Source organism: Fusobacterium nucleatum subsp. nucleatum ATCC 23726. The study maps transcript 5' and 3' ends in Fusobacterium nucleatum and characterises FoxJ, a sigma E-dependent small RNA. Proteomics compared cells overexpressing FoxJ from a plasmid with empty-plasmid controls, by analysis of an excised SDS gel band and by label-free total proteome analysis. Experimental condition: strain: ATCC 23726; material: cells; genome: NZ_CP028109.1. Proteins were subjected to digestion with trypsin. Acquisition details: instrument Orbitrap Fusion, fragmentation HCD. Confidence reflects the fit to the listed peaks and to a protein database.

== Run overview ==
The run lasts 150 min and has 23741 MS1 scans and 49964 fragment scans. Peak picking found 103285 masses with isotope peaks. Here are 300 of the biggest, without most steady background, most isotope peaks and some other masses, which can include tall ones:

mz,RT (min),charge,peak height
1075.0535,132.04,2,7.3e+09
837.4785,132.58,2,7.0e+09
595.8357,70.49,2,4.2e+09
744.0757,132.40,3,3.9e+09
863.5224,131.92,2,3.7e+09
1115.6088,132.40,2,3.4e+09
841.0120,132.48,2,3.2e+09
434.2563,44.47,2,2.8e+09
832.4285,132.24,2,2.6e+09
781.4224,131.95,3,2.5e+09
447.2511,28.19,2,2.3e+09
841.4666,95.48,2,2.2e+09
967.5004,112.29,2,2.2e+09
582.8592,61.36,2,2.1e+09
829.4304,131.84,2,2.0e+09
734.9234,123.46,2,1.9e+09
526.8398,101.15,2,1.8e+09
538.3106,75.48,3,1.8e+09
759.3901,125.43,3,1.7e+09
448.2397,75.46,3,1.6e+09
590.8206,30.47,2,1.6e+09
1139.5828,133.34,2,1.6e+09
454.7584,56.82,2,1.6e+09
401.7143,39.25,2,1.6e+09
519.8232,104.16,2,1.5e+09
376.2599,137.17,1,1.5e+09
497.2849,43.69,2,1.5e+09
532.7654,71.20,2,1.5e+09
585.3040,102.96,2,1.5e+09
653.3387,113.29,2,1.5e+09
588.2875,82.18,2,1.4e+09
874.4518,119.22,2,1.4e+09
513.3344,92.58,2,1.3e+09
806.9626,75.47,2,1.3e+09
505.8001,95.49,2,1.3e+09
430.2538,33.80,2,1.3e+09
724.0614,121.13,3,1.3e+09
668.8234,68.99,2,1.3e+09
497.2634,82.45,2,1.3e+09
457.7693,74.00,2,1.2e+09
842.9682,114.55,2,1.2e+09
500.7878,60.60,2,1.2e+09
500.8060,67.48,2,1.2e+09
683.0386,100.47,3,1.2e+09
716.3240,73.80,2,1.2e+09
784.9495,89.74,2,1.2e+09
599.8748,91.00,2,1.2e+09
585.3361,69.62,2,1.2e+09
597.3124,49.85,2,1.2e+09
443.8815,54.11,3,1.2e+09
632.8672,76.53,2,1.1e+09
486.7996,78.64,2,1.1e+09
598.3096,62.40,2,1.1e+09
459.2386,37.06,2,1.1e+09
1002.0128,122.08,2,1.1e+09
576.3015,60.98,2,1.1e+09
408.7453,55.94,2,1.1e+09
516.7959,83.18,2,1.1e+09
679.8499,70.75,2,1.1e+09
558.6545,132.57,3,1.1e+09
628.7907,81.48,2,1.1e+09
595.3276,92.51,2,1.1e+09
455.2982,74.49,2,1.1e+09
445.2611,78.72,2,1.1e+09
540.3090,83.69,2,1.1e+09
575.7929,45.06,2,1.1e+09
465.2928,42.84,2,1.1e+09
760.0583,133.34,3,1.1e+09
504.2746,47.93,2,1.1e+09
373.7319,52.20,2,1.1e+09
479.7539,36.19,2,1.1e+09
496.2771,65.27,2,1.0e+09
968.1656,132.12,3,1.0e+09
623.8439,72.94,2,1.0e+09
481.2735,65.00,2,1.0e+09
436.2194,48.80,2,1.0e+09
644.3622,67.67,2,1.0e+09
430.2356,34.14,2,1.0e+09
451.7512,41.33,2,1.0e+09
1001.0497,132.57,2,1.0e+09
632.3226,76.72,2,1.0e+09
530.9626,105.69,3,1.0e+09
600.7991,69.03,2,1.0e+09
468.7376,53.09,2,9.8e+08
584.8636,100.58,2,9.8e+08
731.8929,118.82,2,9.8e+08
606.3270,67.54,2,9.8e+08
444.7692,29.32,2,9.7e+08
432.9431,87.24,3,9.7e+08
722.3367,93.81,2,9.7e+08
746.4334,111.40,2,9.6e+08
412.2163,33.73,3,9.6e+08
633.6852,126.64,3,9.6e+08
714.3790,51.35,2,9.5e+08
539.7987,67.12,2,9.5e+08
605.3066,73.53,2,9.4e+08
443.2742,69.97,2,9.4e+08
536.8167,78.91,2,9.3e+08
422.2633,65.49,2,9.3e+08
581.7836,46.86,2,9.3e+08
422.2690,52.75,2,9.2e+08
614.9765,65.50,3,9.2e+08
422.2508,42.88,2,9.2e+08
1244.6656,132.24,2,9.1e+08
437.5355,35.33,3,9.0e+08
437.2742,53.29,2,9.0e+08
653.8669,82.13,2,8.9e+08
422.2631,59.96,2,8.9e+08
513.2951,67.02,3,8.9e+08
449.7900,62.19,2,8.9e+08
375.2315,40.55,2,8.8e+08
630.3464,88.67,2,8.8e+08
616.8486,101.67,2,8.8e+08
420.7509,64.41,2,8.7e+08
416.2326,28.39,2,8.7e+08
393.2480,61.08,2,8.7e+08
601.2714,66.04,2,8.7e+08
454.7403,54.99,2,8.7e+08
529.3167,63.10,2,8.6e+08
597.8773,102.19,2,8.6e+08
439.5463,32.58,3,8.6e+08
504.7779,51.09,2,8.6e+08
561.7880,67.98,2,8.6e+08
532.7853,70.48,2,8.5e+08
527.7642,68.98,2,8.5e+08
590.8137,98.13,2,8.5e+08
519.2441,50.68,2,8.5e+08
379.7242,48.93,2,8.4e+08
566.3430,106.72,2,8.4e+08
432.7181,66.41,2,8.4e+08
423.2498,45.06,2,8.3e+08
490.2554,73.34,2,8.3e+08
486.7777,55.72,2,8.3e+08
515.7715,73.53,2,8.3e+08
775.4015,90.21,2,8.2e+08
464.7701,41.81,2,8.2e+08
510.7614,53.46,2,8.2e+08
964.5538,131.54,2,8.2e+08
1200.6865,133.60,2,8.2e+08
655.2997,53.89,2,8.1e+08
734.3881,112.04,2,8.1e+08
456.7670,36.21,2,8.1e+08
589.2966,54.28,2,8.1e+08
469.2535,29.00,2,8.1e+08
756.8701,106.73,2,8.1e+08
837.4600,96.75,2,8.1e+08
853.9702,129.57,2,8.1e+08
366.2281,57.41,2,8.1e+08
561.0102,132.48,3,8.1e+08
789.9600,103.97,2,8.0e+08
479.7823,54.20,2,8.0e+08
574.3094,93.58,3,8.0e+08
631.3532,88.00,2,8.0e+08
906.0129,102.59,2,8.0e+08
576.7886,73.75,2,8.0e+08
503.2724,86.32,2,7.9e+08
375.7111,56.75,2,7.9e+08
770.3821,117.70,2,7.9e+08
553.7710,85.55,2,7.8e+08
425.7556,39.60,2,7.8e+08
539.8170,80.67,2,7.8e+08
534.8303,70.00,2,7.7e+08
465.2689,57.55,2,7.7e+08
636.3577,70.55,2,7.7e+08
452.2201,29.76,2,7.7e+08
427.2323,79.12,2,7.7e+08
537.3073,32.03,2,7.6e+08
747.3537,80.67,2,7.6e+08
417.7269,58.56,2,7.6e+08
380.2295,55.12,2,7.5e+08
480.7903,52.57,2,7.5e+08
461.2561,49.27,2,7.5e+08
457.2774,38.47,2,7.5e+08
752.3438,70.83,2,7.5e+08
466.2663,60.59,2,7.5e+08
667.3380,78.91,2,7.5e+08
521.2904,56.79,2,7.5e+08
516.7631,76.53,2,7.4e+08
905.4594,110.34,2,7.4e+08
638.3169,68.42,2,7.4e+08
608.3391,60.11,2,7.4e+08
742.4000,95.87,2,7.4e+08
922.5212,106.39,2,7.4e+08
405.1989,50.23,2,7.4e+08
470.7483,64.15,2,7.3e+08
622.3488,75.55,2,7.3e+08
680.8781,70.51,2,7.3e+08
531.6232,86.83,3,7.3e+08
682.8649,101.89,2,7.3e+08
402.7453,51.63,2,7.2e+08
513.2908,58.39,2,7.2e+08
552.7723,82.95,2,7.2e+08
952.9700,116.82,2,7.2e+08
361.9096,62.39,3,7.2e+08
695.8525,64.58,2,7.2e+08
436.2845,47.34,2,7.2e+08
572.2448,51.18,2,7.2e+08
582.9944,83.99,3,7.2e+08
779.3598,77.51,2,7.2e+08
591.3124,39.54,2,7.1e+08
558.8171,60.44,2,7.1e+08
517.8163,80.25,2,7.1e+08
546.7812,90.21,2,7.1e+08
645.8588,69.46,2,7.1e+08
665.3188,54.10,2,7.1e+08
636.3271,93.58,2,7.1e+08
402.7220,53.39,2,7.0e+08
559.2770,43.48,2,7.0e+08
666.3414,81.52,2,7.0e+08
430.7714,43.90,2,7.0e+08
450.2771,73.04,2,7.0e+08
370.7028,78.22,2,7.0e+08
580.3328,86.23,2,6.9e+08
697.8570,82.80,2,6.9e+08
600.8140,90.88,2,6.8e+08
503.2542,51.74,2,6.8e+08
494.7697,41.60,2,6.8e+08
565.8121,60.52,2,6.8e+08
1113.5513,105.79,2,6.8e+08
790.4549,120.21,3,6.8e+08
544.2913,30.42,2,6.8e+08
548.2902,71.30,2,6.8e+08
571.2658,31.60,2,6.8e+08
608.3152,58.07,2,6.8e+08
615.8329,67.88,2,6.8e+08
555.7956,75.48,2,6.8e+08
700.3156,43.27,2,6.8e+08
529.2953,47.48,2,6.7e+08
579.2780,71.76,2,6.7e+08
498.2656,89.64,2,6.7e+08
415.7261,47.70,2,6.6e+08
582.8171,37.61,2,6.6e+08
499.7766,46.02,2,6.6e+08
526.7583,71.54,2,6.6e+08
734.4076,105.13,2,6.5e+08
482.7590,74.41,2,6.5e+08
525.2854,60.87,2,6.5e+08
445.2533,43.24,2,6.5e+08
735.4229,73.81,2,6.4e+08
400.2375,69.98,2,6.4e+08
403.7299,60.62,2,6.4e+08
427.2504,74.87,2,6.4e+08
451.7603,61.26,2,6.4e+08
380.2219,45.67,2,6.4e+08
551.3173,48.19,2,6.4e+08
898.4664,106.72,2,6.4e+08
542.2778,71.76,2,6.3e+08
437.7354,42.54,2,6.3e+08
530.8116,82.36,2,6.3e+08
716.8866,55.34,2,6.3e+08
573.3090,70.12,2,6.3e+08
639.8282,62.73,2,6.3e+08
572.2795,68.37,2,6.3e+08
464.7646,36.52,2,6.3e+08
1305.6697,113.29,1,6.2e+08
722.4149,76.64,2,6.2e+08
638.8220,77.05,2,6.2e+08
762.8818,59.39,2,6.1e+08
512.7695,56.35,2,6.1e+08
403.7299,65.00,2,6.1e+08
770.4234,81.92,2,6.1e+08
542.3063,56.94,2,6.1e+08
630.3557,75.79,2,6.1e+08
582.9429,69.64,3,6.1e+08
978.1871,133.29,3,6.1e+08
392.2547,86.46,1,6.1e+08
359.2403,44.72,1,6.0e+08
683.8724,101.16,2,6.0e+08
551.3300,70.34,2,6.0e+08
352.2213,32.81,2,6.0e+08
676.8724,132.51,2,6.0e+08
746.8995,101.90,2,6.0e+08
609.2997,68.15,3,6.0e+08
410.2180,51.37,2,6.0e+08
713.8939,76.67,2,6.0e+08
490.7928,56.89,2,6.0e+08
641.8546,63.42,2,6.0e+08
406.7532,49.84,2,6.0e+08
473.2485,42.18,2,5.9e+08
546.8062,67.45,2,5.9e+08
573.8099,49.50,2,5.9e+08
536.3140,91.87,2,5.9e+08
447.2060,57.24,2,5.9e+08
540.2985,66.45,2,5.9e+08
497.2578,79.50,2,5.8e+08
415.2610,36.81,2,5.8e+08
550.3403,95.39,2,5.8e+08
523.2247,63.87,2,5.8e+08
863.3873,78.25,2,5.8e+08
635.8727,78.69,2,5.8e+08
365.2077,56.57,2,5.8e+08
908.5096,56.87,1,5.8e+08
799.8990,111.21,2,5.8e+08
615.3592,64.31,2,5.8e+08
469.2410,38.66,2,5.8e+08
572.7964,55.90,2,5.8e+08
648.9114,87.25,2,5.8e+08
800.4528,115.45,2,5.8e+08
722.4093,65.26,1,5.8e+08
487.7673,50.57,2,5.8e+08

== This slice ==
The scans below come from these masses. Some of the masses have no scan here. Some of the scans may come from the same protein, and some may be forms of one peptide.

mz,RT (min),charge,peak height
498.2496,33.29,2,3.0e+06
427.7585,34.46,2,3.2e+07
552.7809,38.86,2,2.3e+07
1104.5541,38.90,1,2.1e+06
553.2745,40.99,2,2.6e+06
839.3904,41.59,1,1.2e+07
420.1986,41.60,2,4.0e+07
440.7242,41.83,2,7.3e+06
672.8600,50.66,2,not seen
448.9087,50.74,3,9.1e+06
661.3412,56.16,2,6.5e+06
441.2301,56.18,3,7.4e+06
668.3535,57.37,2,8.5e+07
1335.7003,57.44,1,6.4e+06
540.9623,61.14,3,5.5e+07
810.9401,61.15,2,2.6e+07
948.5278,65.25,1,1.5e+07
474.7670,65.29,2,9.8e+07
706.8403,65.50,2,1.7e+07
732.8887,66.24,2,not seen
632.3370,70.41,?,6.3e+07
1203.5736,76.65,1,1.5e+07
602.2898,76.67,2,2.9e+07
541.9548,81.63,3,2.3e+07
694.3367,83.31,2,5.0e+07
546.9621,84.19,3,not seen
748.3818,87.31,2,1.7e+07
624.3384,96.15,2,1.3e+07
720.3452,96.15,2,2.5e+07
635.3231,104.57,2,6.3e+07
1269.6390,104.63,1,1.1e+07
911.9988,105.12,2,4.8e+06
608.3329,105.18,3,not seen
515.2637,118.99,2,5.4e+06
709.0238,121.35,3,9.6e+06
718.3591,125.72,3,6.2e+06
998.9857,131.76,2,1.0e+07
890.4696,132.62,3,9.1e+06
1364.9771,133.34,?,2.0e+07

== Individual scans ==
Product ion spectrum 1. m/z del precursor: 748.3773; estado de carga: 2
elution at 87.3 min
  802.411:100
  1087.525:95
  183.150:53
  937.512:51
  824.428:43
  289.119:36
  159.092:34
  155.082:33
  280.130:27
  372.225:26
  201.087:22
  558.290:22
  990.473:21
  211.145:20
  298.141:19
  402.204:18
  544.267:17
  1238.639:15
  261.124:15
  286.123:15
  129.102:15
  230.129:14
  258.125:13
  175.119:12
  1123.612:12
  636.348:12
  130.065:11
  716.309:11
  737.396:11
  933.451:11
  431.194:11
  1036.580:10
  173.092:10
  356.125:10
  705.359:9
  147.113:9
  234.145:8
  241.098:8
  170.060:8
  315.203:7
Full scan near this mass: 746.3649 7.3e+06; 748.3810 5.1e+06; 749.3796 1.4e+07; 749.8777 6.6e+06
Ions assigned:
- immonium W, 159.092
- y1, 175.119
- a2, 230.129
- b2, 258.125
- y5, 636.348
- y6, 737.396
- y7, 824.428
- y8, 937.512
- y9, 1036.580
- y10, 1123.612
- y11, 1238.639
Candidate: WADSVISTGLQYR
Estimated probability: 90%
From: Serine protease (FN1950, Q8R6D6)

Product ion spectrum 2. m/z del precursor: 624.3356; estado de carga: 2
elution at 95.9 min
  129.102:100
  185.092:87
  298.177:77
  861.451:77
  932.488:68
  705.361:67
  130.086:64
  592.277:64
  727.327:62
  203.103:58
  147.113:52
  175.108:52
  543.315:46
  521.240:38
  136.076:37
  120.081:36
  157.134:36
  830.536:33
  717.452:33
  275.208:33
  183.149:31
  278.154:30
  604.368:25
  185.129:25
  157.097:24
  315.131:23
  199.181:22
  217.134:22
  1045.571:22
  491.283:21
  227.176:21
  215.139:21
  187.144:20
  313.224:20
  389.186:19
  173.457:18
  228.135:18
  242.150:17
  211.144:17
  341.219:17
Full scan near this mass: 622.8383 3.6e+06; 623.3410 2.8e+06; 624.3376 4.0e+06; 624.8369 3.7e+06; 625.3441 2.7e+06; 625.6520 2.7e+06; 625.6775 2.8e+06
Ions assigned:
- y1-H2O, 129.102
- y1-NH3, 130.086
- y1, 147.113
- internal GV, 157.097
- internal LA-CO, 157.134
- a2, 175.108
- b2-H2O, 185.092
- internal LA, 185.129
- internal TL-CO, 187.144
- b2, 203.103
- internal TL, 215.139
- internal AGV, 228.135
- internal LAG, 242.150
- y2, 278.154
- b3-H2O, 298.177
- internal ANE, 315.131
- internal LAGV, 341.219
- y3-H2O, 389.186
- y4, 521.240
- b6, 543.315
- y5, 592.277
- y6, 705.361
- y8, 861.451
- y9, 932.488
- y10, 1045.571
Candidate: TTLAGVIANEMK
Estimated probability: 99%
From: Holliday junction branch migration complex subunit RuvB (ruvB, Q8RE97)

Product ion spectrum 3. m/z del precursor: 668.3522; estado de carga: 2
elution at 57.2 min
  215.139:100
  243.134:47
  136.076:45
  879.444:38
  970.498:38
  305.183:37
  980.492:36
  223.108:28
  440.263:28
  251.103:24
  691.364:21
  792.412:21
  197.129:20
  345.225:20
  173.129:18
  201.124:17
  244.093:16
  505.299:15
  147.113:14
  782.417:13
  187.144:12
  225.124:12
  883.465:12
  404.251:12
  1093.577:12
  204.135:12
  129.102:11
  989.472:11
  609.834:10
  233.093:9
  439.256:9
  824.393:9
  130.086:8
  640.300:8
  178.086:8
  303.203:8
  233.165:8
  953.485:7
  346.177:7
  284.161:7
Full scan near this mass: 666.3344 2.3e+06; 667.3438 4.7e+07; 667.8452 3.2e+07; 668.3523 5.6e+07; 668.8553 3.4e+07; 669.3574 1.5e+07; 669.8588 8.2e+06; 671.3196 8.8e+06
Ions assigned:
- y1-H2O, 129.102
- y1-NH3, 130.086
- y1, 147.113
- internal TV-CO, 173.129
- internal TV, 201.124
- y2, 204.135
- a2, 215.139
- b2-H2O, 225.124
- b2, 243.134
- y3, 305.183
- y4, 404.251
- b4-H2O, 439.256
- y5, 505.299
- y7, 691.364
- y8, 792.412
- y9, 879.444
- y10, 980.492
- y11, 1093.577
Candidate: ELLTSTGETVTGK
Estimated probability: 99%
From: Serine protease (FN1950, Q8R6D6)
Another precursor seems to contribute: YSISTLNDHGVK/2 at m/z 667.34, with b2 251.103, y3 303.203, y4 440.263, y7 782.417, y8 883.465, y9 970.498

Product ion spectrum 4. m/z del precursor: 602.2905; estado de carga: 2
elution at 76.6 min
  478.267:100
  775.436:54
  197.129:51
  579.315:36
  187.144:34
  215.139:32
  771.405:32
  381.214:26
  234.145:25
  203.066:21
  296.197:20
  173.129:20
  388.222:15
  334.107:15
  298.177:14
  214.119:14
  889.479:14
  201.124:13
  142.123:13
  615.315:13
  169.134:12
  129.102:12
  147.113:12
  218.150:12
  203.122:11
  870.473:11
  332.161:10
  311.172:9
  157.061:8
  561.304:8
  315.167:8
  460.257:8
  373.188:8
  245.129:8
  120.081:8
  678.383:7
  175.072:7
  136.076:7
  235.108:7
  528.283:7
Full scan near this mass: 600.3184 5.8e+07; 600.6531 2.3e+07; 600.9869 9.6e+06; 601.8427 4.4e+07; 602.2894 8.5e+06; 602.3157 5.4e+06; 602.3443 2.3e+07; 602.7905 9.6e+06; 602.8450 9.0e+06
Ions assigned:
- immonium F, 120.081
- y1-H2O, 129.102
- immonium Y, 136.076
- y1, 147.113
- a2, 175.072
- y2-NH3, 201.124
- b2, 203.066
- y2, 218.150
- b3, 334.107
- y3, 381.214
- y4, 528.283
- y5, 615.315
- y7, 771.405
- y8, 870.473
Candidate: SDMVGVSFYAK
Estimated probability: 99%
From: Serine protease (FN1950, Q8R6D6)

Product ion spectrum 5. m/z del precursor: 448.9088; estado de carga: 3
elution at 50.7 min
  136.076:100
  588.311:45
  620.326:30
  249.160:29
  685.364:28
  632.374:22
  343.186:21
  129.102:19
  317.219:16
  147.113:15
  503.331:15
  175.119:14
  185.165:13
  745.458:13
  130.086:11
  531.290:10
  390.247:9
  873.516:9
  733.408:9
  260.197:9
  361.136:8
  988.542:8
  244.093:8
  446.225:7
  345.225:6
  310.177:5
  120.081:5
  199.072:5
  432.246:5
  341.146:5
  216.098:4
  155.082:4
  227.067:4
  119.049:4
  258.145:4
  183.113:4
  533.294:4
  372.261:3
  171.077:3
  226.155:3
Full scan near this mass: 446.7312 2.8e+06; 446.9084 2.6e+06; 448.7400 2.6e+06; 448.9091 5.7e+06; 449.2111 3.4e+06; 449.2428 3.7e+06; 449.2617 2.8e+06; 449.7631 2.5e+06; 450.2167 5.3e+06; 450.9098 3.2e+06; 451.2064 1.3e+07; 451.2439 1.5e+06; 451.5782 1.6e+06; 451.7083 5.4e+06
Ions assigned:
- y1, 175.119
- y3, 390.247
- y4, 503.331
- y5, 632.374
- y6, 745.458
- y8, 873.516
- y9, 988.542
Candidate: INEDGAIEISKR
Estimated probability: 99%
From: Holliday junction branch migration complex subunit RuvB (ruvB, Q8RE97)

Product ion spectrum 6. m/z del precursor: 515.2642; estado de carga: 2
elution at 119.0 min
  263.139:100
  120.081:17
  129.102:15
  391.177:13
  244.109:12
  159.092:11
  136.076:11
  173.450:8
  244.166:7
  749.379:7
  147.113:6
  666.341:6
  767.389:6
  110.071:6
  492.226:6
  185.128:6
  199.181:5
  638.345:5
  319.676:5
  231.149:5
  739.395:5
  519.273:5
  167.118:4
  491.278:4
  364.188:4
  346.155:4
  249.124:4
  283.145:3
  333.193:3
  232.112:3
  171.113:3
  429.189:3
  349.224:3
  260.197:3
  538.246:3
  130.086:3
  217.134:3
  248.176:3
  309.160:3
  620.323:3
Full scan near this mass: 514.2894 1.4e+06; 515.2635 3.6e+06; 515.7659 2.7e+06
Ions assigned:
- immonium F, 120.081
- immonium W, 159.092
- internal GW, 244.109
- a2, 248.176
- internal FT, 249.124
- y2, 263.139
- b3, 333.193
- y3, 364.188
- internal FGW, 391.177
- a4, 491.278
- internal GWFT, 492.226
- b4, 519.273
- internal FGWF, 538.246
- a5, 638.345
- b5, 666.341
- a6, 739.395
- b6-H2O, 749.379
- b6, 767.389
Candidate: KFGWFTPF
Estimated probability: 95%
From: Serine protease (FN1950, Q8R6D6)

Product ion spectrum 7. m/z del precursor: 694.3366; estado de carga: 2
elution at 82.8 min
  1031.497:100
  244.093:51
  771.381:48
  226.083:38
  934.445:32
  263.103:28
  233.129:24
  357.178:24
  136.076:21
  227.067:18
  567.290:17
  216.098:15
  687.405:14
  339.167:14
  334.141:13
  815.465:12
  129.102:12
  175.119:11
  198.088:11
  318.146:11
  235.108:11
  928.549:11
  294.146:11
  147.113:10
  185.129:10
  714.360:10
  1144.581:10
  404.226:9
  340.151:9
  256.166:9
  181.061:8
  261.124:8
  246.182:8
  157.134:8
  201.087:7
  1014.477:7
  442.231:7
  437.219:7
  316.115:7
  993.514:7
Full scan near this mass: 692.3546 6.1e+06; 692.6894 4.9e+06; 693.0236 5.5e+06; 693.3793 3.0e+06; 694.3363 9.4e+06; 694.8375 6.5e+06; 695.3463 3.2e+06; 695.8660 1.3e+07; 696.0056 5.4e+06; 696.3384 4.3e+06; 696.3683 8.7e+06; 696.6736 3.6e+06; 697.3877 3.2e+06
Ions assigned:
- immonium Y, 136.076
- y1, 175.119
- a2, 216.098
- b2-H2O, 226.083
- b2-NH3, 227.067
- internal PY-CO, 233.129
- b2, 244.093
- internal PY, 261.124
- internal PYG, 318.146
- b3-H2O, 339.167
- b3-NH3, 340.151
- b3, 357.178
- y4, 404.226
- y5, 567.290
- y6, 714.360
- y7, 771.381
- y8, 934.445
- y9-NH3, 1014.477
- y9, 1031.497
- y10, 1144.581
Candidate: QDLPYGFYTAGR
Estimated probability: 99%
From: Serine protease (FN1950, Q8R6D6)

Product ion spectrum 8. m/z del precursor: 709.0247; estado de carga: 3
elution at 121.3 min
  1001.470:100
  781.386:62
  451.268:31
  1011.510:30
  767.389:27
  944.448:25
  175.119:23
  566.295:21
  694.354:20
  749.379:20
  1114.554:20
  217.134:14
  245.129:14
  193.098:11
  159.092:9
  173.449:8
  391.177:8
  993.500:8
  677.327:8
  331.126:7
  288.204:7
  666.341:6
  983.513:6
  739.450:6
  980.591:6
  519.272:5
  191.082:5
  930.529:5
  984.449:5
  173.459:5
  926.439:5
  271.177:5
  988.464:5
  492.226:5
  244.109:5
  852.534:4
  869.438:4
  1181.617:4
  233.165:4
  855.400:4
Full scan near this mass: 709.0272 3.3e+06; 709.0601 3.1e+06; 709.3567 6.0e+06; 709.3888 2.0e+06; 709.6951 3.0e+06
Compared with scan 6, this peptide measures about 1095.54 Da heavier. The peaks in common include that scan's b4, b5 and b6.
Ions assigned:
- immonium W, 159.092
- y1, 175.119
- internal PF-CO, 217.134
- internal GW, 244.109
- internal PF, 245.129
- y2-NH3, 271.177
- y2, 288.204
- internal SQD, 331.126
- internal FGW, 391.177
- y3, 451.268
- internal GWFT, 492.226
- b4, 519.272
- y4, 566.295
- b5, 666.341
- y5-NH3, 677.327
- y5, 694.354
- b6-H2O, 749.379
- b6, 767.389
- y6, 781.386
- y7-H2O, 926.439
- y7, 944.448
- a8, 983.513
- y8-NH3, 984.449
- b8-H2O, 993.500
- y8, 1001.470
- b8, 1011.510
- y9, 1114.554
- b10, 1181.617
Candidate: KFGWFTPFIGYSQDYLR
Estimated probability: 99%
From: Serine protease (FN1950, Q8R6D6)

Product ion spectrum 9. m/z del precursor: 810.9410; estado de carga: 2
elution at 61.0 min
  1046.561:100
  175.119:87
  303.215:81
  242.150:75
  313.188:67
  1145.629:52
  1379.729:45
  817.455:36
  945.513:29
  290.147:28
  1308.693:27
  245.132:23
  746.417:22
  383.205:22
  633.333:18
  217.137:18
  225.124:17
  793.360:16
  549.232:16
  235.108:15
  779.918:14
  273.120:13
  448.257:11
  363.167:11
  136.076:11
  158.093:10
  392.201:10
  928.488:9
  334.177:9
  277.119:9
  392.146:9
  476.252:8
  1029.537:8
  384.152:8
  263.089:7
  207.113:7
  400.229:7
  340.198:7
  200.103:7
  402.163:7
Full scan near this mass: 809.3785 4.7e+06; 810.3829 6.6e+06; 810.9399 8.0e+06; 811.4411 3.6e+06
Ions assigned:
- immonium Y, 136.076
- y1-NH3, 158.093
- y1, 175.119
- internal QA, 200.103
- internal AY-CO, 207.113
- b2-NH3, 225.124
- internal AY, 235.108
- b2, 242.150
- y2, 303.215
- b3, 313.188
- internal AYV, 334.177
- internal QAY, 363.167
- y3-H2O, 400.229
- a4, 448.257
- b4, 476.252
- y5, 633.333
- y6, 746.417
- y7, 817.455
- y8-NH3, 928.488
- y8, 945.513
- y9-NH3, 1029.537
- y9, 1046.561
- y10, 1145.629
- y11, 1308.693
- y12, 1379.729
Candidate: LQAYVTQAINTDKR
Estimated probability: 99%
From: Serine protease (FN1950, Q8R6D6)

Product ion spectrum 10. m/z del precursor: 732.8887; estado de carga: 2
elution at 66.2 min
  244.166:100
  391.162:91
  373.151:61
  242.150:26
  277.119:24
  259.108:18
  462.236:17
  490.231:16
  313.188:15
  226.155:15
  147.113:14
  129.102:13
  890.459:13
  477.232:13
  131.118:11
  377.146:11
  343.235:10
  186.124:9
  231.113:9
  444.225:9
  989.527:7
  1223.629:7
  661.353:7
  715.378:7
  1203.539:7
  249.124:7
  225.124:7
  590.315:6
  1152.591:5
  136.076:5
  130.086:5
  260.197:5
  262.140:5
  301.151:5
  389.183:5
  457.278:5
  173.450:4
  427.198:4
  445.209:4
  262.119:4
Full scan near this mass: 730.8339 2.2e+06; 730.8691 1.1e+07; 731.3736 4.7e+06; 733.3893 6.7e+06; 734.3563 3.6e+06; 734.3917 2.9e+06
Relative to scan 9, this peptide measures about 156.10 Da lighter. Shared peaks include scan 9's b2 and b3. Moved by the same mass: that scan's y2 to 147.113 (y1 here), y5 to 477.232 (y4 here), y6 to 590.315 (y5 here), y7 to 661.353 (y6 here), y9 to 890.459 (y8 here).
Ions assigned:
- y1-H2O, 129.102
- y1-NH3, 130.086
- immonium Y, 136.076
- y1, 147.113
- b2-NH3, 225.124
- b2, 242.150
- y2, 262.140
- internal TQA, 301.151
- b3, 313.188
- internal QAYV, 462.236
- y4, 477.232
- y5, 590.315
- y6, 661.353
- y8, 890.459
- y9, 989.527
- y10, 1152.591
- y11, 1223.629
Candidate: LQAYVTQAINTDK
Estimated probability: 99%
From: Serine protease (FN1950, Q8R6D6)

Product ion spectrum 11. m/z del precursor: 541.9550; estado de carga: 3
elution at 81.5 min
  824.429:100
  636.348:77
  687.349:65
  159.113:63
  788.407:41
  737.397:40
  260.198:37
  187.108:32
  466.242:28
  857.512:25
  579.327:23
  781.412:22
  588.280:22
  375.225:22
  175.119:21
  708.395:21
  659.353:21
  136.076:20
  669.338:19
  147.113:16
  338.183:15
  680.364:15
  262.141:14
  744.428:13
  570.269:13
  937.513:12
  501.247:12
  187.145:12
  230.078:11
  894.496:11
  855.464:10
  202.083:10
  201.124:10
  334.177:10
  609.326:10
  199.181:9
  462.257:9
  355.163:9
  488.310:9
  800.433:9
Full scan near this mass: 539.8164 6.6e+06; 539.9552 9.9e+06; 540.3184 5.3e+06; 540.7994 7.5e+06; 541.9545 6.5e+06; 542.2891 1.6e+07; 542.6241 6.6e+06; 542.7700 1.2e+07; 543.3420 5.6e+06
Compared with scan 1, this peptide measures about 128.10 Da heavier. The peaks in common include that scan's y1, y5, y6, y7 and y8.
Ions assigned:
- immonium Y, 136.076
- internal SV-CO, 159.113
- y1, 175.119
- internal SV, 187.108
- internal IS, 201.124
- y2, 338.183
- y3, 466.242
- b4, 501.247
- b5-H2O, 570.269
- y4, 579.327
- b5, 588.280
- y5, 636.348
- a6, 659.353
- b6-H2O, 669.338
- b6, 687.349
- y6, 737.397
- b7, 800.433
- y7, 824.429
- y8, 937.513
Candidate: KWADSVISTGLQYR
Estimated probability: 99%
From: Serine protease (FN1950, Q8R6D6)
Another precursor seems to contribute: NDFGYLIDK/2 at m/z 542.77, with y1 147.113, b2 230.078, y2 262.141, y3 375.225, y4 488.310, y6 708.395, y7 855.464

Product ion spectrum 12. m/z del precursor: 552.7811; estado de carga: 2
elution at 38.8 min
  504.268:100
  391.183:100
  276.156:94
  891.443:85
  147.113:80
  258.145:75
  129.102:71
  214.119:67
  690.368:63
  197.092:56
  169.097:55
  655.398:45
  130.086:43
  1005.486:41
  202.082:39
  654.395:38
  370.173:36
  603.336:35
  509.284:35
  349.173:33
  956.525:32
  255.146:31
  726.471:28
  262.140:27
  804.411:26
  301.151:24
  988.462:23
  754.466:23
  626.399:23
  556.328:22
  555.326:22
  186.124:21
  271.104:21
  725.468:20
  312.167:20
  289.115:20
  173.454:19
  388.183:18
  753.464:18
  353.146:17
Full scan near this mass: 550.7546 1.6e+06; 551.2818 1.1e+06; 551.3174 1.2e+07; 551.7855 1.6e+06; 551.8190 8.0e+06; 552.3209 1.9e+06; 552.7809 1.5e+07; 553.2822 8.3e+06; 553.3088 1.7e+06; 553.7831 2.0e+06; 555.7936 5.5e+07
Ions assigned:
- y1-H2O, 129.102
- y1-NH3, 130.086
- y1, 147.113
- a2, 186.124
- b2-NH3, 197.092
- internal NS, 202.082
- b2, 214.119
- y2-H2O, 258.145
- internal SNS-H2O, 271.104
- y2, 276.156
- internal SNS, 289.115
- b3, 301.151
- internal SNSV, 388.183
- y3, 391.183
- y4, 504.268
- y5, 603.336
- y6, 690.368
- y7, 804.411
- y8, 891.443
- y9-NH3, 988.462
- y9, 1005.486
Candidate: VNSNSVIDEK
Estimated probability: 99%
From: Serine protease (FN1950, Q8R6D6)
Another precursor seems to contribute: VREGIVVSDK/2 at m/z 551.32, with y2 262.140, y3 349.173, b5 555.326, b6 654.395, b7 753.464

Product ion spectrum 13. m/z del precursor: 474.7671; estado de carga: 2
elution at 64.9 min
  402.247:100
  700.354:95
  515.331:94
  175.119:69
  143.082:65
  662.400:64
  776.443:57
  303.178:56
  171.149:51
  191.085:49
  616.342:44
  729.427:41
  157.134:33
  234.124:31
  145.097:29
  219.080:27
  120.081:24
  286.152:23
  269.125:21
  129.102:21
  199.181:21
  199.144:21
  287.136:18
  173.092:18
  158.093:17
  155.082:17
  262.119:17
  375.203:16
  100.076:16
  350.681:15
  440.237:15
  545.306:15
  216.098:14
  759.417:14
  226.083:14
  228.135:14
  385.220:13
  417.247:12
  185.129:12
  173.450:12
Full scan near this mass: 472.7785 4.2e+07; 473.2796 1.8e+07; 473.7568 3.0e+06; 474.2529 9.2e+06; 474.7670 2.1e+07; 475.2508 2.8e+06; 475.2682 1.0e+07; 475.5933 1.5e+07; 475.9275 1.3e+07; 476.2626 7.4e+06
Ions assigned:
- immonium F, 120.081
- a2, 145.097
- b2-H2O, 155.082
- y1-NH3, 158.093
- b2, 173.092
- y1, 175.119
- internal TN, 216.098
- internal VGA, 228.135
- internal NF-CO, 234.124
- internal NF, 262.119
- b3-H2O, 269.125
- y3-NH3, 286.152
- b3, 287.136
- y3, 303.178
- internal NFL, 375.203
- y4-NH3, 385.220
- y4, 402.247
- y5, 515.331
- y6, 662.400
- y7-NH3, 759.417
- y7, 776.443
Candidate: ATNFLVGAR
Estimated probability: 99%
From: Serine protease (FN1950, Q8R6D6)

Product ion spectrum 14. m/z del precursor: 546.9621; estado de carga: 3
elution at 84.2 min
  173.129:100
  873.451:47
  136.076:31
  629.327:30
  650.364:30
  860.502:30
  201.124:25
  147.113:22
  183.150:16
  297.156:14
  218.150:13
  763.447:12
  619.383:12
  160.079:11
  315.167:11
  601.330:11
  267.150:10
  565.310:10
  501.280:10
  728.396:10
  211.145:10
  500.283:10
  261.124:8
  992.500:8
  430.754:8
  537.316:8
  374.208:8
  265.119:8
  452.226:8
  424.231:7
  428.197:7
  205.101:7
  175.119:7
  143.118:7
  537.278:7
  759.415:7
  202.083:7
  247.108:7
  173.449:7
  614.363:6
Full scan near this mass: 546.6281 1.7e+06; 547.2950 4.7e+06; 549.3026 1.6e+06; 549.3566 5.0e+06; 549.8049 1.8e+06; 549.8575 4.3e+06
Ions assigned:
- immonium Y, 136.076
- y1, 147.113
- b5++, 315.167
- internal PYL, 374.208
- b4, 500.283
- a5, 601.330
- y5, 619.383
- b5, 629.327
- b6, 728.396
- b7-H2O, 873.451
Candidate: RTLEEVYEPYLVK
Estimated probability: 90%
From: Holliday junction branch migration complex subunit RuvB (ruvB, Q8RE97)

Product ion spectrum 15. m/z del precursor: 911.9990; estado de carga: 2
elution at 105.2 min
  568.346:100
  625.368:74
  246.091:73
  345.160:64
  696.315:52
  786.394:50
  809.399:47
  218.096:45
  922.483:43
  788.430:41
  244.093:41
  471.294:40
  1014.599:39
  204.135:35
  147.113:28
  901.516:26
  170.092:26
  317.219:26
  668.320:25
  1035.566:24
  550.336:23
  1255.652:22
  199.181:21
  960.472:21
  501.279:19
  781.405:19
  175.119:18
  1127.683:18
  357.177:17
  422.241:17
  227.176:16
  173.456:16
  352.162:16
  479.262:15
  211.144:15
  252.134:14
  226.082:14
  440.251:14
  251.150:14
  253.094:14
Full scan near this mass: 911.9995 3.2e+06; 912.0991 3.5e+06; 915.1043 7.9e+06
Ions assigned:
- y1, 147.113
- internal IL-CO, 199.181
- y2, 204.135
- a2, 218.096
- internal IL, 227.176
- b2, 246.091
- internal HI, 251.150
- internal GPP, 252.134
- internal DH, 253.094
- y3, 317.219
- b3, 345.160
- internal VDH, 352.162
- internal PPGLG, 422.241
- y5, 471.294
- internal DHIL, 479.262
- y6, 568.346
- y7, 625.368
- a6, 668.320
- b6, 696.315
- a7, 781.405
- y8, 788.430
- b7, 809.399
- y9, 901.516
- b8, 922.483
- y10, 1014.599
- b9, 1035.566
- y11, 1127.683
- b11, 1255.652
Candidate: NMVVDHILLYGPPGLGK
Estimated probability: 99%
From: Holliday junction branch migration complex subunit RuvB (ruvB, Q8RE97)

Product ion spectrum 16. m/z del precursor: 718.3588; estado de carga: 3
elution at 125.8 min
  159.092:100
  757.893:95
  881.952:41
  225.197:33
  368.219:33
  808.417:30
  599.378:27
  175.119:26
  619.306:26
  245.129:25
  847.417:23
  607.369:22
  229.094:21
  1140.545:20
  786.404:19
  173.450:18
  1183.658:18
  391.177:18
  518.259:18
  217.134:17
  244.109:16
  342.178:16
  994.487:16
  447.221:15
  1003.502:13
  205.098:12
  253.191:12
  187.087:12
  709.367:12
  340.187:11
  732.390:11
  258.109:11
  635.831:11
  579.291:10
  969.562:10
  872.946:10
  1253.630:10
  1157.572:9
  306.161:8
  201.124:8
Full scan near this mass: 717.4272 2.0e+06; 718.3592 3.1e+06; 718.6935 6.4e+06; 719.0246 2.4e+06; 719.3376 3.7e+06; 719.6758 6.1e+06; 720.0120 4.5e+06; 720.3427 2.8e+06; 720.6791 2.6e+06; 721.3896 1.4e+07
Ions assigned:
- immonium W, 159.092
- y1, 175.119
- b2-H2O, 187.087
- b2, 205.098
- internal PF-CO, 217.134
- internal GW, 244.109
- internal PF, 245.129
- b3, 391.177
- y9++, 579.291
- y4, 607.369
- y10++, 635.831
- y11++, 709.367
- y12++, 757.893
- y13++, 808.417
- y14-H2O++, 872.946
- y14++, 881.952
- y16++, 1003.502
- y9-NH3, 1140.545
- y9, 1157.572
- y10-NH3, 1253.630
Candidate: FGWFTPFIGYSQDYLRR
Estimated probability: 99%
From: Serine protease (FN1950, Q8R6D6)
Another precursor seems to contribute: EEGYEQIAELFDITAGNEK/3 at m/z 719.34, with y4 447.221, y5 518.259, y6 619.306, y7 732.390, y8 847.417, y9 994.487

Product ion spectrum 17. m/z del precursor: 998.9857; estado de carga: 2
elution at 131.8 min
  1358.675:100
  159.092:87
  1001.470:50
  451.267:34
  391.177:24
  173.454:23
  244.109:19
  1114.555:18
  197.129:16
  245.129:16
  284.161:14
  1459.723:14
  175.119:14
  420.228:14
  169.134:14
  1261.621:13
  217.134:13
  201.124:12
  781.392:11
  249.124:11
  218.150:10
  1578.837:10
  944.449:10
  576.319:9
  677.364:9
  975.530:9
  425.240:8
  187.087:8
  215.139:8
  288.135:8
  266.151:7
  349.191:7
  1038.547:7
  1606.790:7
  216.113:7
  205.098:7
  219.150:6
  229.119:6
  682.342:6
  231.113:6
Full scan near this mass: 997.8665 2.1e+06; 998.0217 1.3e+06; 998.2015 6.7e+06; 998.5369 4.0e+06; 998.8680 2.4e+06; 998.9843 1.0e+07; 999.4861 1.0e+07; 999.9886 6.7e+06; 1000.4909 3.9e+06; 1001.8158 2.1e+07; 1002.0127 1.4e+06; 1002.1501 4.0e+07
Compared with scan 8, this peptide measures about 128.10 Da lighter. Shared peaks include scan 8's y1, y3, y6, y7, y8 and y9. Moved by the same mass: scan 8's b4 to 391.177 (b3 here).
Ions assigned:
- immonium W, 159.092
- y1, 175.119
- b2-H2O, 187.087
- b2, 205.098
- internal GW-CO, 216.113
- internal PF-CO, 217.134
- internal FT-H2O, 231.113
- internal GW, 244.109
- internal PF, 245.129
- internal FT, 249.124
- b3, 391.177
- y3, 451.267
- y6, 781.392
- y7, 944.449
- y8, 1001.470
- y9, 1114.555
- y10, 1261.621
- y11, 1358.675
- y12, 1459.723
- y13, 1606.790
Candidate: FGWFTPFIGYSQDYLR
Estimated probability: 99%
From: Serine protease (FN1950, Q8R6D6)

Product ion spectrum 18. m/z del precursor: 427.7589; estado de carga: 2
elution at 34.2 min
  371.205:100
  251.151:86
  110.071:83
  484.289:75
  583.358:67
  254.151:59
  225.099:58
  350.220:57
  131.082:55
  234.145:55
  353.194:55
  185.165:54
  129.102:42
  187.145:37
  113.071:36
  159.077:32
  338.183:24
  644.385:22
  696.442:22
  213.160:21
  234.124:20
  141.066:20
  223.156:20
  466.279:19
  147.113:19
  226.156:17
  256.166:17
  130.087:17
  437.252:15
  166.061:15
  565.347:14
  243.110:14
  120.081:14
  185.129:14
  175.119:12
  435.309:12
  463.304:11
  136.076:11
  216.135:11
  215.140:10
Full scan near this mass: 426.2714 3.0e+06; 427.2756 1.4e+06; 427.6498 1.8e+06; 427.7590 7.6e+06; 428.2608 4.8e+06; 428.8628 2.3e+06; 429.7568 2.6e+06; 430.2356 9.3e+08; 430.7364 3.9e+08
Ions assigned:
- immonium H, 110.071
- y1-H2O, 129.102
- y1-NH3, 130.087
- a2, 131.082
- b2-H2O, 141.066
- y1, 147.113
- b2, 159.077
- internal LV-CO, 185.165
- internal TL-CO, 187.145
- internal LV, 213.160
- internal TL, 215.140
- y2-H2O, 216.135
- internal LH-CO, 223.156
- internal HS, 225.099
- y2, 234.145
- internal LH, 251.151
- b3-H2O, 254.151
- internal LHS, 338.183
- internal VLH, 350.220
- y3-H2O, 353.194
- y3, 371.205
- internal VLHS, 437.252
- internal LVLH, 463.304
- y4-H2O, 466.279
- y4, 484.289
- y5-H2O, 565.347
- y5, 583.358
- y6, 696.442
Candidate: GTLVLHSK
Estimated probability: 99%
From: Serine protease (FN1950, Q8R6D6)

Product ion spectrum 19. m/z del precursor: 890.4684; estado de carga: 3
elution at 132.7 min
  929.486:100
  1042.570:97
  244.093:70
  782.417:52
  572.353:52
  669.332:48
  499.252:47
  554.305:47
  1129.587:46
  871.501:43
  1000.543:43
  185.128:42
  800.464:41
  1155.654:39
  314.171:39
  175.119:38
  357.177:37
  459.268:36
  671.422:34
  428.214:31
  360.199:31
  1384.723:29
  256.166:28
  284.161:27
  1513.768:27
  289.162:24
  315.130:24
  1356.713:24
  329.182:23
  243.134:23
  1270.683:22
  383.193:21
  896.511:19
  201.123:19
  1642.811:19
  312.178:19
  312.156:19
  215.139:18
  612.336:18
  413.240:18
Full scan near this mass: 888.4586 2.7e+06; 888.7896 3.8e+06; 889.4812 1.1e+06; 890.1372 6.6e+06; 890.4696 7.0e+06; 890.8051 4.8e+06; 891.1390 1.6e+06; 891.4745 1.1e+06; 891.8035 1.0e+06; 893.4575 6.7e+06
Ions assigned:
- y1, 175.119
- internal LA, 185.128
- internal SL, 201.123
- internal LT, 215.139
- internal LE, 243.134
- b3, 244.093
- internal LAA, 256.166
- y2, 312.178
- a4, 329.182
- b4, 357.177
- b5, 428.214
- b6, 499.252
- y4, 554.305
- b7, 612.336
- y5, 669.332
- y6, 782.417
- y7, 929.486
- y8, 1042.570
- y9, 1155.654
- y10, 1270.683
- y11, 1384.723
- y13, 1642.811
Candidate: AGDLAAILTSLEENDILFIDEIHR selected as M+1
Estimated probability: 99%
From: Holliday junction branch migration complex subunit RuvB (ruvB, Q8RE97)

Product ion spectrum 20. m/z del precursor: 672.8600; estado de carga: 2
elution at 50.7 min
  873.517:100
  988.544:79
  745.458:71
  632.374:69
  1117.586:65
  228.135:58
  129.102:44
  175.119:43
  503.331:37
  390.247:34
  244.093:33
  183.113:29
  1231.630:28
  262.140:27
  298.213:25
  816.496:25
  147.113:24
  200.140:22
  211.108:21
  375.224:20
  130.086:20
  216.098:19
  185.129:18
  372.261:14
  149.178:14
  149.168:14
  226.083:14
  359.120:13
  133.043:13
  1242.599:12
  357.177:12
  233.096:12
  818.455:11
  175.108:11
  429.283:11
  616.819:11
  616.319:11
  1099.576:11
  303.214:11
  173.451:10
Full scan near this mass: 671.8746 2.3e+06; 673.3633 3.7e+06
Same neutral mass as scan 5, at another charge and at about the same time. Recurring here: that scan's y1, y3, y4, y5, y6, y8 and y9.
Ions assigned:
- y1, 175.119
- internal AI, 185.129
- a2, 200.140
- b2-NH3, 211.108
- internal NE-CO, 216.098
- internal NE-H2O, 226.083
- b2, 228.135
- internal NE, 244.093
- y2, 303.214
- b3, 357.177
- internal NED, 359.120
- y3, 390.247
- y4, 503.331
- y11++, 616.319
- y11++ 13C, 616.819
- y5, 632.374
- y6, 745.458
- y7, 816.496
- y8, 873.517
- y9, 988.544
- y10-H2O, 1099.576
- y10, 1117.586
- y11, 1231.630
Candidate: INEDGAIEISKR
Estimated probability: 99%
From: Holliday junction branch migration complex subunit RuvB (ruvB, Q8RE97)

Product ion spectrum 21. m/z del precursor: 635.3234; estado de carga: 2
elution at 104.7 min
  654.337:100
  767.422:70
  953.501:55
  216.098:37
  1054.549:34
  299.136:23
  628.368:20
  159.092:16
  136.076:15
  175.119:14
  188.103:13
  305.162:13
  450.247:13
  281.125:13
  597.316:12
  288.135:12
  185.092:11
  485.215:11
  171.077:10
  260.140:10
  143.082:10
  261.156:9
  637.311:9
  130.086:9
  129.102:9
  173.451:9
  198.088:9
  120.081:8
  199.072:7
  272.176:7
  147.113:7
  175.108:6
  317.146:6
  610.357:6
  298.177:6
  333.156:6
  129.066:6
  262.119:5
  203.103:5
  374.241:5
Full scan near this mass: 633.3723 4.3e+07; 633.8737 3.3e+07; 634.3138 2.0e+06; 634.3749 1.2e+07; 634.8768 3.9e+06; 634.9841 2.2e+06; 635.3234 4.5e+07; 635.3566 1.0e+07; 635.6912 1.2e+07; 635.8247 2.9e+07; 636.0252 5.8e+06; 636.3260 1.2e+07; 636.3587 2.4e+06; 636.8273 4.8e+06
Ions assigned:
- immonium F, 120.081
- internal GA, 129.066
- immonium W, 159.092
- internal TT-CO, 175.108
- y1, 175.119
- internal TT-H2O, 185.092
- a2, 188.103
- b2-H2O, 198.088
- b2-NH3, 199.072
- internal TT, 203.103
- b2, 216.098
- internal TW-CO, 260.140
- internal GFG, 262.119
- internal TW, 288.135
- b3-H2O, 299.136
- y2-NH3, 305.162
- b3, 317.146
- internal GFGA, 333.156
- y4, 450.247
- b4-H2O, 485.215
- y5, 597.316
- y6-NH3, 637.311
- y6, 654.337
- y7, 767.422
- y8, 953.501
- y9, 1054.549
Candidate: NTTWIGFGAFR
Estimated probability: 99%
From: Serine protease (FN1950, Q8R6D6)

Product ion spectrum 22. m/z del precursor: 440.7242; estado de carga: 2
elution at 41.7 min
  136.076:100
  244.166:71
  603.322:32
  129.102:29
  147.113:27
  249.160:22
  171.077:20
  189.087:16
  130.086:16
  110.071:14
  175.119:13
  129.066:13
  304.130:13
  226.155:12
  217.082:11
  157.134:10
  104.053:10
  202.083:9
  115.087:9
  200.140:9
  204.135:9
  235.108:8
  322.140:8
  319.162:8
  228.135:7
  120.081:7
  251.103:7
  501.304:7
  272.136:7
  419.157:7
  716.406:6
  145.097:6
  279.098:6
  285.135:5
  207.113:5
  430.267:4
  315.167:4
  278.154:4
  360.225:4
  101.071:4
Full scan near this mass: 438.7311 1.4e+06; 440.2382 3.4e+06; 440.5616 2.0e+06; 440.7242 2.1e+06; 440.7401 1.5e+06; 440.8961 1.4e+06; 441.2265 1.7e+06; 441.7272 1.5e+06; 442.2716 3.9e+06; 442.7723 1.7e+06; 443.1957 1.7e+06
Ions assigned:
- y1-H2O, 129.102
- y1-NH3, 130.086
- immonium Y, 136.076
- y1, 147.113
- a2, 189.087
- internal YA-CO, 207.113
- b2, 217.082
- y2-H2O, 226.155
- internal YA, 235.108
- y2, 244.166
- internal DY-CO, 251.103
- internal DY, 279.098
- internal YAS-H2O, 304.130
- internal YAS, 322.140
- y4, 430.267
- y5, 501.304
Candidate: TDYASVPK
Estimated probability: 99%
From: DUF1353 domain-containing protein (HMPREF0397_0278, D5RAP3)

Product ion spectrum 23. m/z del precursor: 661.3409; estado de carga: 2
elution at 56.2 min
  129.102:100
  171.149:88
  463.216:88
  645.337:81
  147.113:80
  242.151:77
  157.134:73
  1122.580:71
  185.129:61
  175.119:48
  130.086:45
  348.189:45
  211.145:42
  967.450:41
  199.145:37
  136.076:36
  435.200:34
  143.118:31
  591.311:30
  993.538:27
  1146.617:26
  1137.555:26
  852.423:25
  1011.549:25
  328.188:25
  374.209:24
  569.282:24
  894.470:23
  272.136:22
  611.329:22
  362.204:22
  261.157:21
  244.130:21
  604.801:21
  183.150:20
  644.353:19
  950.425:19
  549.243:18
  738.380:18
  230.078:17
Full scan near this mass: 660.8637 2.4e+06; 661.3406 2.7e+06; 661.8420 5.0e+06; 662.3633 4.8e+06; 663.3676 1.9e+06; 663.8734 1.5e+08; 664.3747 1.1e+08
Ions assigned:
- y1-H2O, 129.102
- y1-NH3, 130.086
- y1, 147.113
- a2, 157.134
- b2, 185.129
- internal DN, 230.078
- b3, 242.151
- y2-NH3, 244.130
- y2, 261.157
- y3, 348.189
- y4, 463.216
- y10++, 569.282
- y5, 591.311
- y11++, 604.801
- y6, 738.380
- y7, 852.423
- y8-NH3, 950.425
- y8, 967.450
- y10, 1137.555
Candidate: LAGLDNFKN(deam)SNK
Estimated probability: 98%
From: Serine protease (FN1950, Q8R6D6)

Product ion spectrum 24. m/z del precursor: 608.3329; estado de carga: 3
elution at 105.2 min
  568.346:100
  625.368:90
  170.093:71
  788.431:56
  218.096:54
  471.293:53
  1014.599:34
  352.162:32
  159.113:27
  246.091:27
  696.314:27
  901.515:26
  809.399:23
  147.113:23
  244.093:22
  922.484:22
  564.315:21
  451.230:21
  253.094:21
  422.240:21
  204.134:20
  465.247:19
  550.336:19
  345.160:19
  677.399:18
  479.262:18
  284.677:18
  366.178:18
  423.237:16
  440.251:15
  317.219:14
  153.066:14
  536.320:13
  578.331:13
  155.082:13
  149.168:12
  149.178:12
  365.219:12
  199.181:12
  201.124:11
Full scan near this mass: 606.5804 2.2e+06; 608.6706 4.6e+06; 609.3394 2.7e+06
Same neutral mass as scan 15, at another charge and at about the same time. Shared peaks include that scan's y2, y3, y5, y6, y7, y8, y9 and y10.
Ions assigned:
- y1, 147.113
- internal GP, 155.082
- y3++, 159.113
- y2, 204.134
- a2, 218.096
- b2, 246.091
- internal DH, 253.094
- y6++, 284.677
- y3, 317.219
- b3, 345.160
- internal VDH, 352.162
- internal PPGL, 365.219
- internal DHI, 366.178
- internal PPGLG, 422.240
- internal VVDH, 451.230
- internal VDHI, 465.247
- y5, 471.293
- internal DHIL, 479.262
- y6, 568.346
- y7, 625.368
- b6, 696.314
- y8, 788.431
- b7, 809.399
- y9, 901.515
- b8, 922.484
- y10, 1014.599
Candidate: NMVVDHILLYGPPGLGK
Estimated probability: 99%
From: Holliday junction branch migration complex subunit RuvB (ruvB, Q8RE97)

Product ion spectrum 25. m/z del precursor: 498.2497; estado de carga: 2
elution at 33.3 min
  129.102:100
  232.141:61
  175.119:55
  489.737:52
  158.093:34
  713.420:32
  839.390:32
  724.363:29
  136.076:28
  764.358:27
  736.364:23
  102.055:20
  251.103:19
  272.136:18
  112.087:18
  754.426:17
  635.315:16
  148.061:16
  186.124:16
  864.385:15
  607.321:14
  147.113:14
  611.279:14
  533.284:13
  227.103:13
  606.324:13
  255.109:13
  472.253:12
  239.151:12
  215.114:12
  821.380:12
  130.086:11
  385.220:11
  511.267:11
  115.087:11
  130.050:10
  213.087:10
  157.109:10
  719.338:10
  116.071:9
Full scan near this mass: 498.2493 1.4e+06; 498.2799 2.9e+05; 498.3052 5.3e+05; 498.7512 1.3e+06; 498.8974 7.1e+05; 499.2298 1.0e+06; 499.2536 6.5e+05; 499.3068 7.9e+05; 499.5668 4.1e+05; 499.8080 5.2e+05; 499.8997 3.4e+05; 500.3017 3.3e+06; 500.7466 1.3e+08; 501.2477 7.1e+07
Ions assigned:
- immonium E, 102.055
- immonium R-NH3, 112.087
- immonium Y, 136.076
- y1-H2O, 157.109
- y1-NH3, 158.093
- y1, 175.119
- y2-NH3, 215.114
- y2, 232.141
- internal SY, 251.103
- b2-NH3, 255.109
- b2, 272.136
- b3, 385.220
- b4, 472.253
- p-NH3++, 489.737
- a5, 607.321
- y5, 611.279
- b5, 635.315
- y6, 724.363
- a6, 736.364
- b6, 764.358
- b7, 821.380
- y7, 839.390
Candidate: RDLSYEGR
Estimated probability: 99%
From: Serine protease (FN1950, Q8R6D6)

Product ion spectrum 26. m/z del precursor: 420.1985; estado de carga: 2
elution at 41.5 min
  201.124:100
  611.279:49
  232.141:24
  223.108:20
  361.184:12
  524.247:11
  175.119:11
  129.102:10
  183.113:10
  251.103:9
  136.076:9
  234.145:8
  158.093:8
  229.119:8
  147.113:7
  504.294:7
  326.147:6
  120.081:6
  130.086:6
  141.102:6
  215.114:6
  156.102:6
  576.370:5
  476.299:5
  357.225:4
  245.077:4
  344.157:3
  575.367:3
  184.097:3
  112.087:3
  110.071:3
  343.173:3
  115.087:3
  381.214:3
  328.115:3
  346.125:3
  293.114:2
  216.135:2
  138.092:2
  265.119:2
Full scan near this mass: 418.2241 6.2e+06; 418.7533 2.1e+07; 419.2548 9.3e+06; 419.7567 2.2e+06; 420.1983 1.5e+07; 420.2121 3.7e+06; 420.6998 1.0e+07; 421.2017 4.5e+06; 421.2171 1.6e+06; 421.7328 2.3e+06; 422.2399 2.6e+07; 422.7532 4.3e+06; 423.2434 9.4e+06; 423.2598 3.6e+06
Compared with scan 25, the neutral mass is about 156.10 Da lighter. The peaks in common include that scan's y1, y2 and y5. Shifted by that mass: that scan's b3 to 229.119 (b2 here).
Ions assigned:
- immonium R-NH3, 112.087
- immonium Y, 136.076
- y1-NH3, 158.093
- y1, 175.119
- a2, 201.124
- y2-NH3, 215.114
- internal SY-CO, 223.108
- b2, 229.119
- y2, 232.141
- internal SY, 251.103
- internal YE-CO, 265.119
- internal YE, 293.114
- y3-H2O, 343.173
- y3-NH3, 344.157
- y3, 361.184
- y4, 524.247
- y5, 611.279
Candidate: DLSYEGR
Estimated probability: 99%
From: Serine protease (FN1950, Q8R6D6)

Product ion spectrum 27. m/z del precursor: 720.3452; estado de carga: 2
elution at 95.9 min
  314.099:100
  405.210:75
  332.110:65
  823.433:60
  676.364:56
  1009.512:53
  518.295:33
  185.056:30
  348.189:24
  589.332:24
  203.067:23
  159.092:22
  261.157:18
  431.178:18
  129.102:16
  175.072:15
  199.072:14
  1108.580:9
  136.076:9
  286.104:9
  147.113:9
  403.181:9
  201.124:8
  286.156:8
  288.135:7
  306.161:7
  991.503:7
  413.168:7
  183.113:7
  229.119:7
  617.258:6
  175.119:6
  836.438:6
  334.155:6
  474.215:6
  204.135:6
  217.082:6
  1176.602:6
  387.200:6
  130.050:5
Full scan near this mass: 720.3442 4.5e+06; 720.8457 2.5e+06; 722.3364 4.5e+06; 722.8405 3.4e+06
Ions assigned:
- y1-H2O, 129.102
- y1, 147.113
- immonium W, 159.092
- a2, 175.072
- b2-H2O, 185.056
- internal SE-H2O, 199.072
- internal EV-CO, 201.124
- b2, 203.067
- y2, 204.135
- internal SE, 217.082
- internal EV, 229.119
- y3, 261.157
- internal VW, 286.156
- internal WF-CO, 306.161
- b3-H2O, 314.099
- b3, 332.110
- internal WF, 334.155
- y4, 348.189
- y5-H2O, 387.200
- a4, 403.181
- y5, 405.210
- b4-H2O, 413.168
- b4, 431.178
- y6, 518.295
- y7, 589.332
- b5, 617.258
- y8, 676.364
- y9, 823.433
- y10-H2O, 991.503
- y10, 1009.512
- y11, 1108.580
Candidate: DSEVWFSAIGSGGK
Estimated probability: 99%
From: Serine protease (FN1950, Q8R6D6)

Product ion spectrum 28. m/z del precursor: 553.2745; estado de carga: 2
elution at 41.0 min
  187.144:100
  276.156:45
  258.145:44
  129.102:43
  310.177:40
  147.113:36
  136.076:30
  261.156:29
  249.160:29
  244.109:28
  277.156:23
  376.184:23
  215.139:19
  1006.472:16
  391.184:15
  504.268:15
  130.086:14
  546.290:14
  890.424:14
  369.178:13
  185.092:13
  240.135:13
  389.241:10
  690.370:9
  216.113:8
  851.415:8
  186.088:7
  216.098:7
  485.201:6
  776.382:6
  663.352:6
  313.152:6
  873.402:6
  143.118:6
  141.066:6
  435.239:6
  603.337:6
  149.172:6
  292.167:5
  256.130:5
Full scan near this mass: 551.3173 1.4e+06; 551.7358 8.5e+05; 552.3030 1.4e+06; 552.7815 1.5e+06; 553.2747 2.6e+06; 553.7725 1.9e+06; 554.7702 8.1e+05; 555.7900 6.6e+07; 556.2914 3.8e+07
Against scan 12, the neutral mass is about 0.99 Da heavier. Recurring here: that scan's y1, y2, y3, y4, y5 and y6. Moved by the same mass: that scan's y9 to 1006.472.
Ions assigned:
- y1-H2O, 129.102
- y1-NH3, 130.086
- y1, 147.113
- y2-H2O, 258.145
- y2, 276.156
- y3, 391.184
- b5-H2O, 485.201
- y4, 504.268
- y5, 603.337
- y6, 690.370
- y9, 1006.472
Candidate: VN(deam)SNSVIDEK
Estimated probability: 90%
Other contenders: VNSN(deam)SVIDEK (5%)
From: Serine protease (FN1950, Q8R6D6)

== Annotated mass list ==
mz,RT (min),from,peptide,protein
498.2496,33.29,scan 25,RDLSYEGR,Serine protease (Q8R6D6)
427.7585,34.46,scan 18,GTLVLHSK,Serine protease (Q8R6D6)
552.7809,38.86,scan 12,VNSNSVIDEK,Serine protease (Q8R6D6)
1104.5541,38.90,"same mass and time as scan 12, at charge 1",VNSNSVIDEK,Serine protease (Q8R6D6)
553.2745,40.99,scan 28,VN(deam)SNSVIDEK (site uncertain),Serine protease (Q8R6D6)
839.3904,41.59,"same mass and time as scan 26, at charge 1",DLSYEGR,Serine protease (Q8R6D6)
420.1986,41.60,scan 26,DLSYEGR,Serine protease (Q8R6D6)
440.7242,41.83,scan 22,TDYASVPK,DUF1353 domain-containing protein (D5RAP3)
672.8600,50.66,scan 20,INEDGAIEISKR,ruvB
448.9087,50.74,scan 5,INEDGAIEISKR,ruvB
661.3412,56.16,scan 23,LAGLDNFKN(deam)SNK,Serine protease (Q8R6D6)
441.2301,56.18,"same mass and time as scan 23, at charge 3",LAGLDNFKN(deam)SNK,Serine protease (Q8R6D6)
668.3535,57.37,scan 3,ELLTSTGETVTGK,Serine protease (Q8R6D6)
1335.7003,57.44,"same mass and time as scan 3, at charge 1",ELLTSTGETVTGK,Serine protease (Q8R6D6)
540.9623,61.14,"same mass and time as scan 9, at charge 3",LQAYVTQAINTDKR,Serine protease (Q8R6D6)
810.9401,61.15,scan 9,LQAYVTQAINTDKR,Serine protease (Q8R6D6)
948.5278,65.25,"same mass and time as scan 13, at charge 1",ATNFLVGAR,Serine protease (Q8R6D6)
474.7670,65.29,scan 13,ATNFLVGAR,Serine protease (Q8R6D6)
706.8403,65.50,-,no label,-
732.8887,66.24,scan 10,LQAYVTQAINTDK,Serine protease (Q8R6D6)
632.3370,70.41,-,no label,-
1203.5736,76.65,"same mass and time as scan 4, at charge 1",SDMVGVSFYAK,Serine protease (Q8R6D6)
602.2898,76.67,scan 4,SDMVGVSFYAK,Serine protease (Q8R6D6)
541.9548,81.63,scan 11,KWADSVISTGLQYR,Serine protease (Q8R6D6)
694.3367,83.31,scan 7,QDLPYGFYTAGR,Serine protease (Q8R6D6)
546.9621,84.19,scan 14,RTLEEVYEPYLVK,ruvB
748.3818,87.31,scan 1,WADSVISTGLQYR,Serine protease (Q8R6D6)
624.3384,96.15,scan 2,TTLAGVIANEMK,ruvB
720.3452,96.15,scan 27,DSEVWFSAIGSGGK,Serine protease (Q8R6D6)
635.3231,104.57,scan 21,NTTWIGFGAFR,Serine protease (Q8R6D6)
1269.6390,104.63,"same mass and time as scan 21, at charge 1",NTTWIGFGAFR,Serine protease (Q8R6D6)
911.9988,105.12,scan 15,NMVVDHILLYGPPGLGK,ruvB
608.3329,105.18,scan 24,NMVVDHILLYGPPGLGK,ruvB
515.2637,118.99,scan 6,KFGWFTPF,Serine protease (Q8R6D6)
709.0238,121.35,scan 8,KFGWFTPFIGYSQDYLR,Serine protease (Q8R6D6)
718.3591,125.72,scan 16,FGWFTPFIGYSQDYLRR,Serine protease (Q8R6D6)
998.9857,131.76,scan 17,FGWFTPFIGYSQDYLR,Serine protease (Q8R6D6)
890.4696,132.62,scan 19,AGDLAAILTSLEENDILFIDEIHR selected as M+1,ruvB
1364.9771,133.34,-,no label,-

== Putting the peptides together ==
- Scans 1, 3, 4, 6, 7, 8, 9, 10, 11, 12, 13, 16, 17, 18, 21, 23, 25, 26, 27 and 28: 19 peptides of Serine protease (FN1950, Q8R6D6). These scans cover residues 425-432, 439-448, 651-676, 728-750, 763-775, 792-809, 830-838, 848-868, 886-896 and 916-929 of its 930 residues.
- Scans 2, 5, 14, 15, 19, 20 and 24: 5 peptides of Holliday junction branch migration complex subunit RuvB (ruvB, Q8RE97). These scans cover residues 49-77, 91-114, 201-212 and 292-304 of its 332 residues.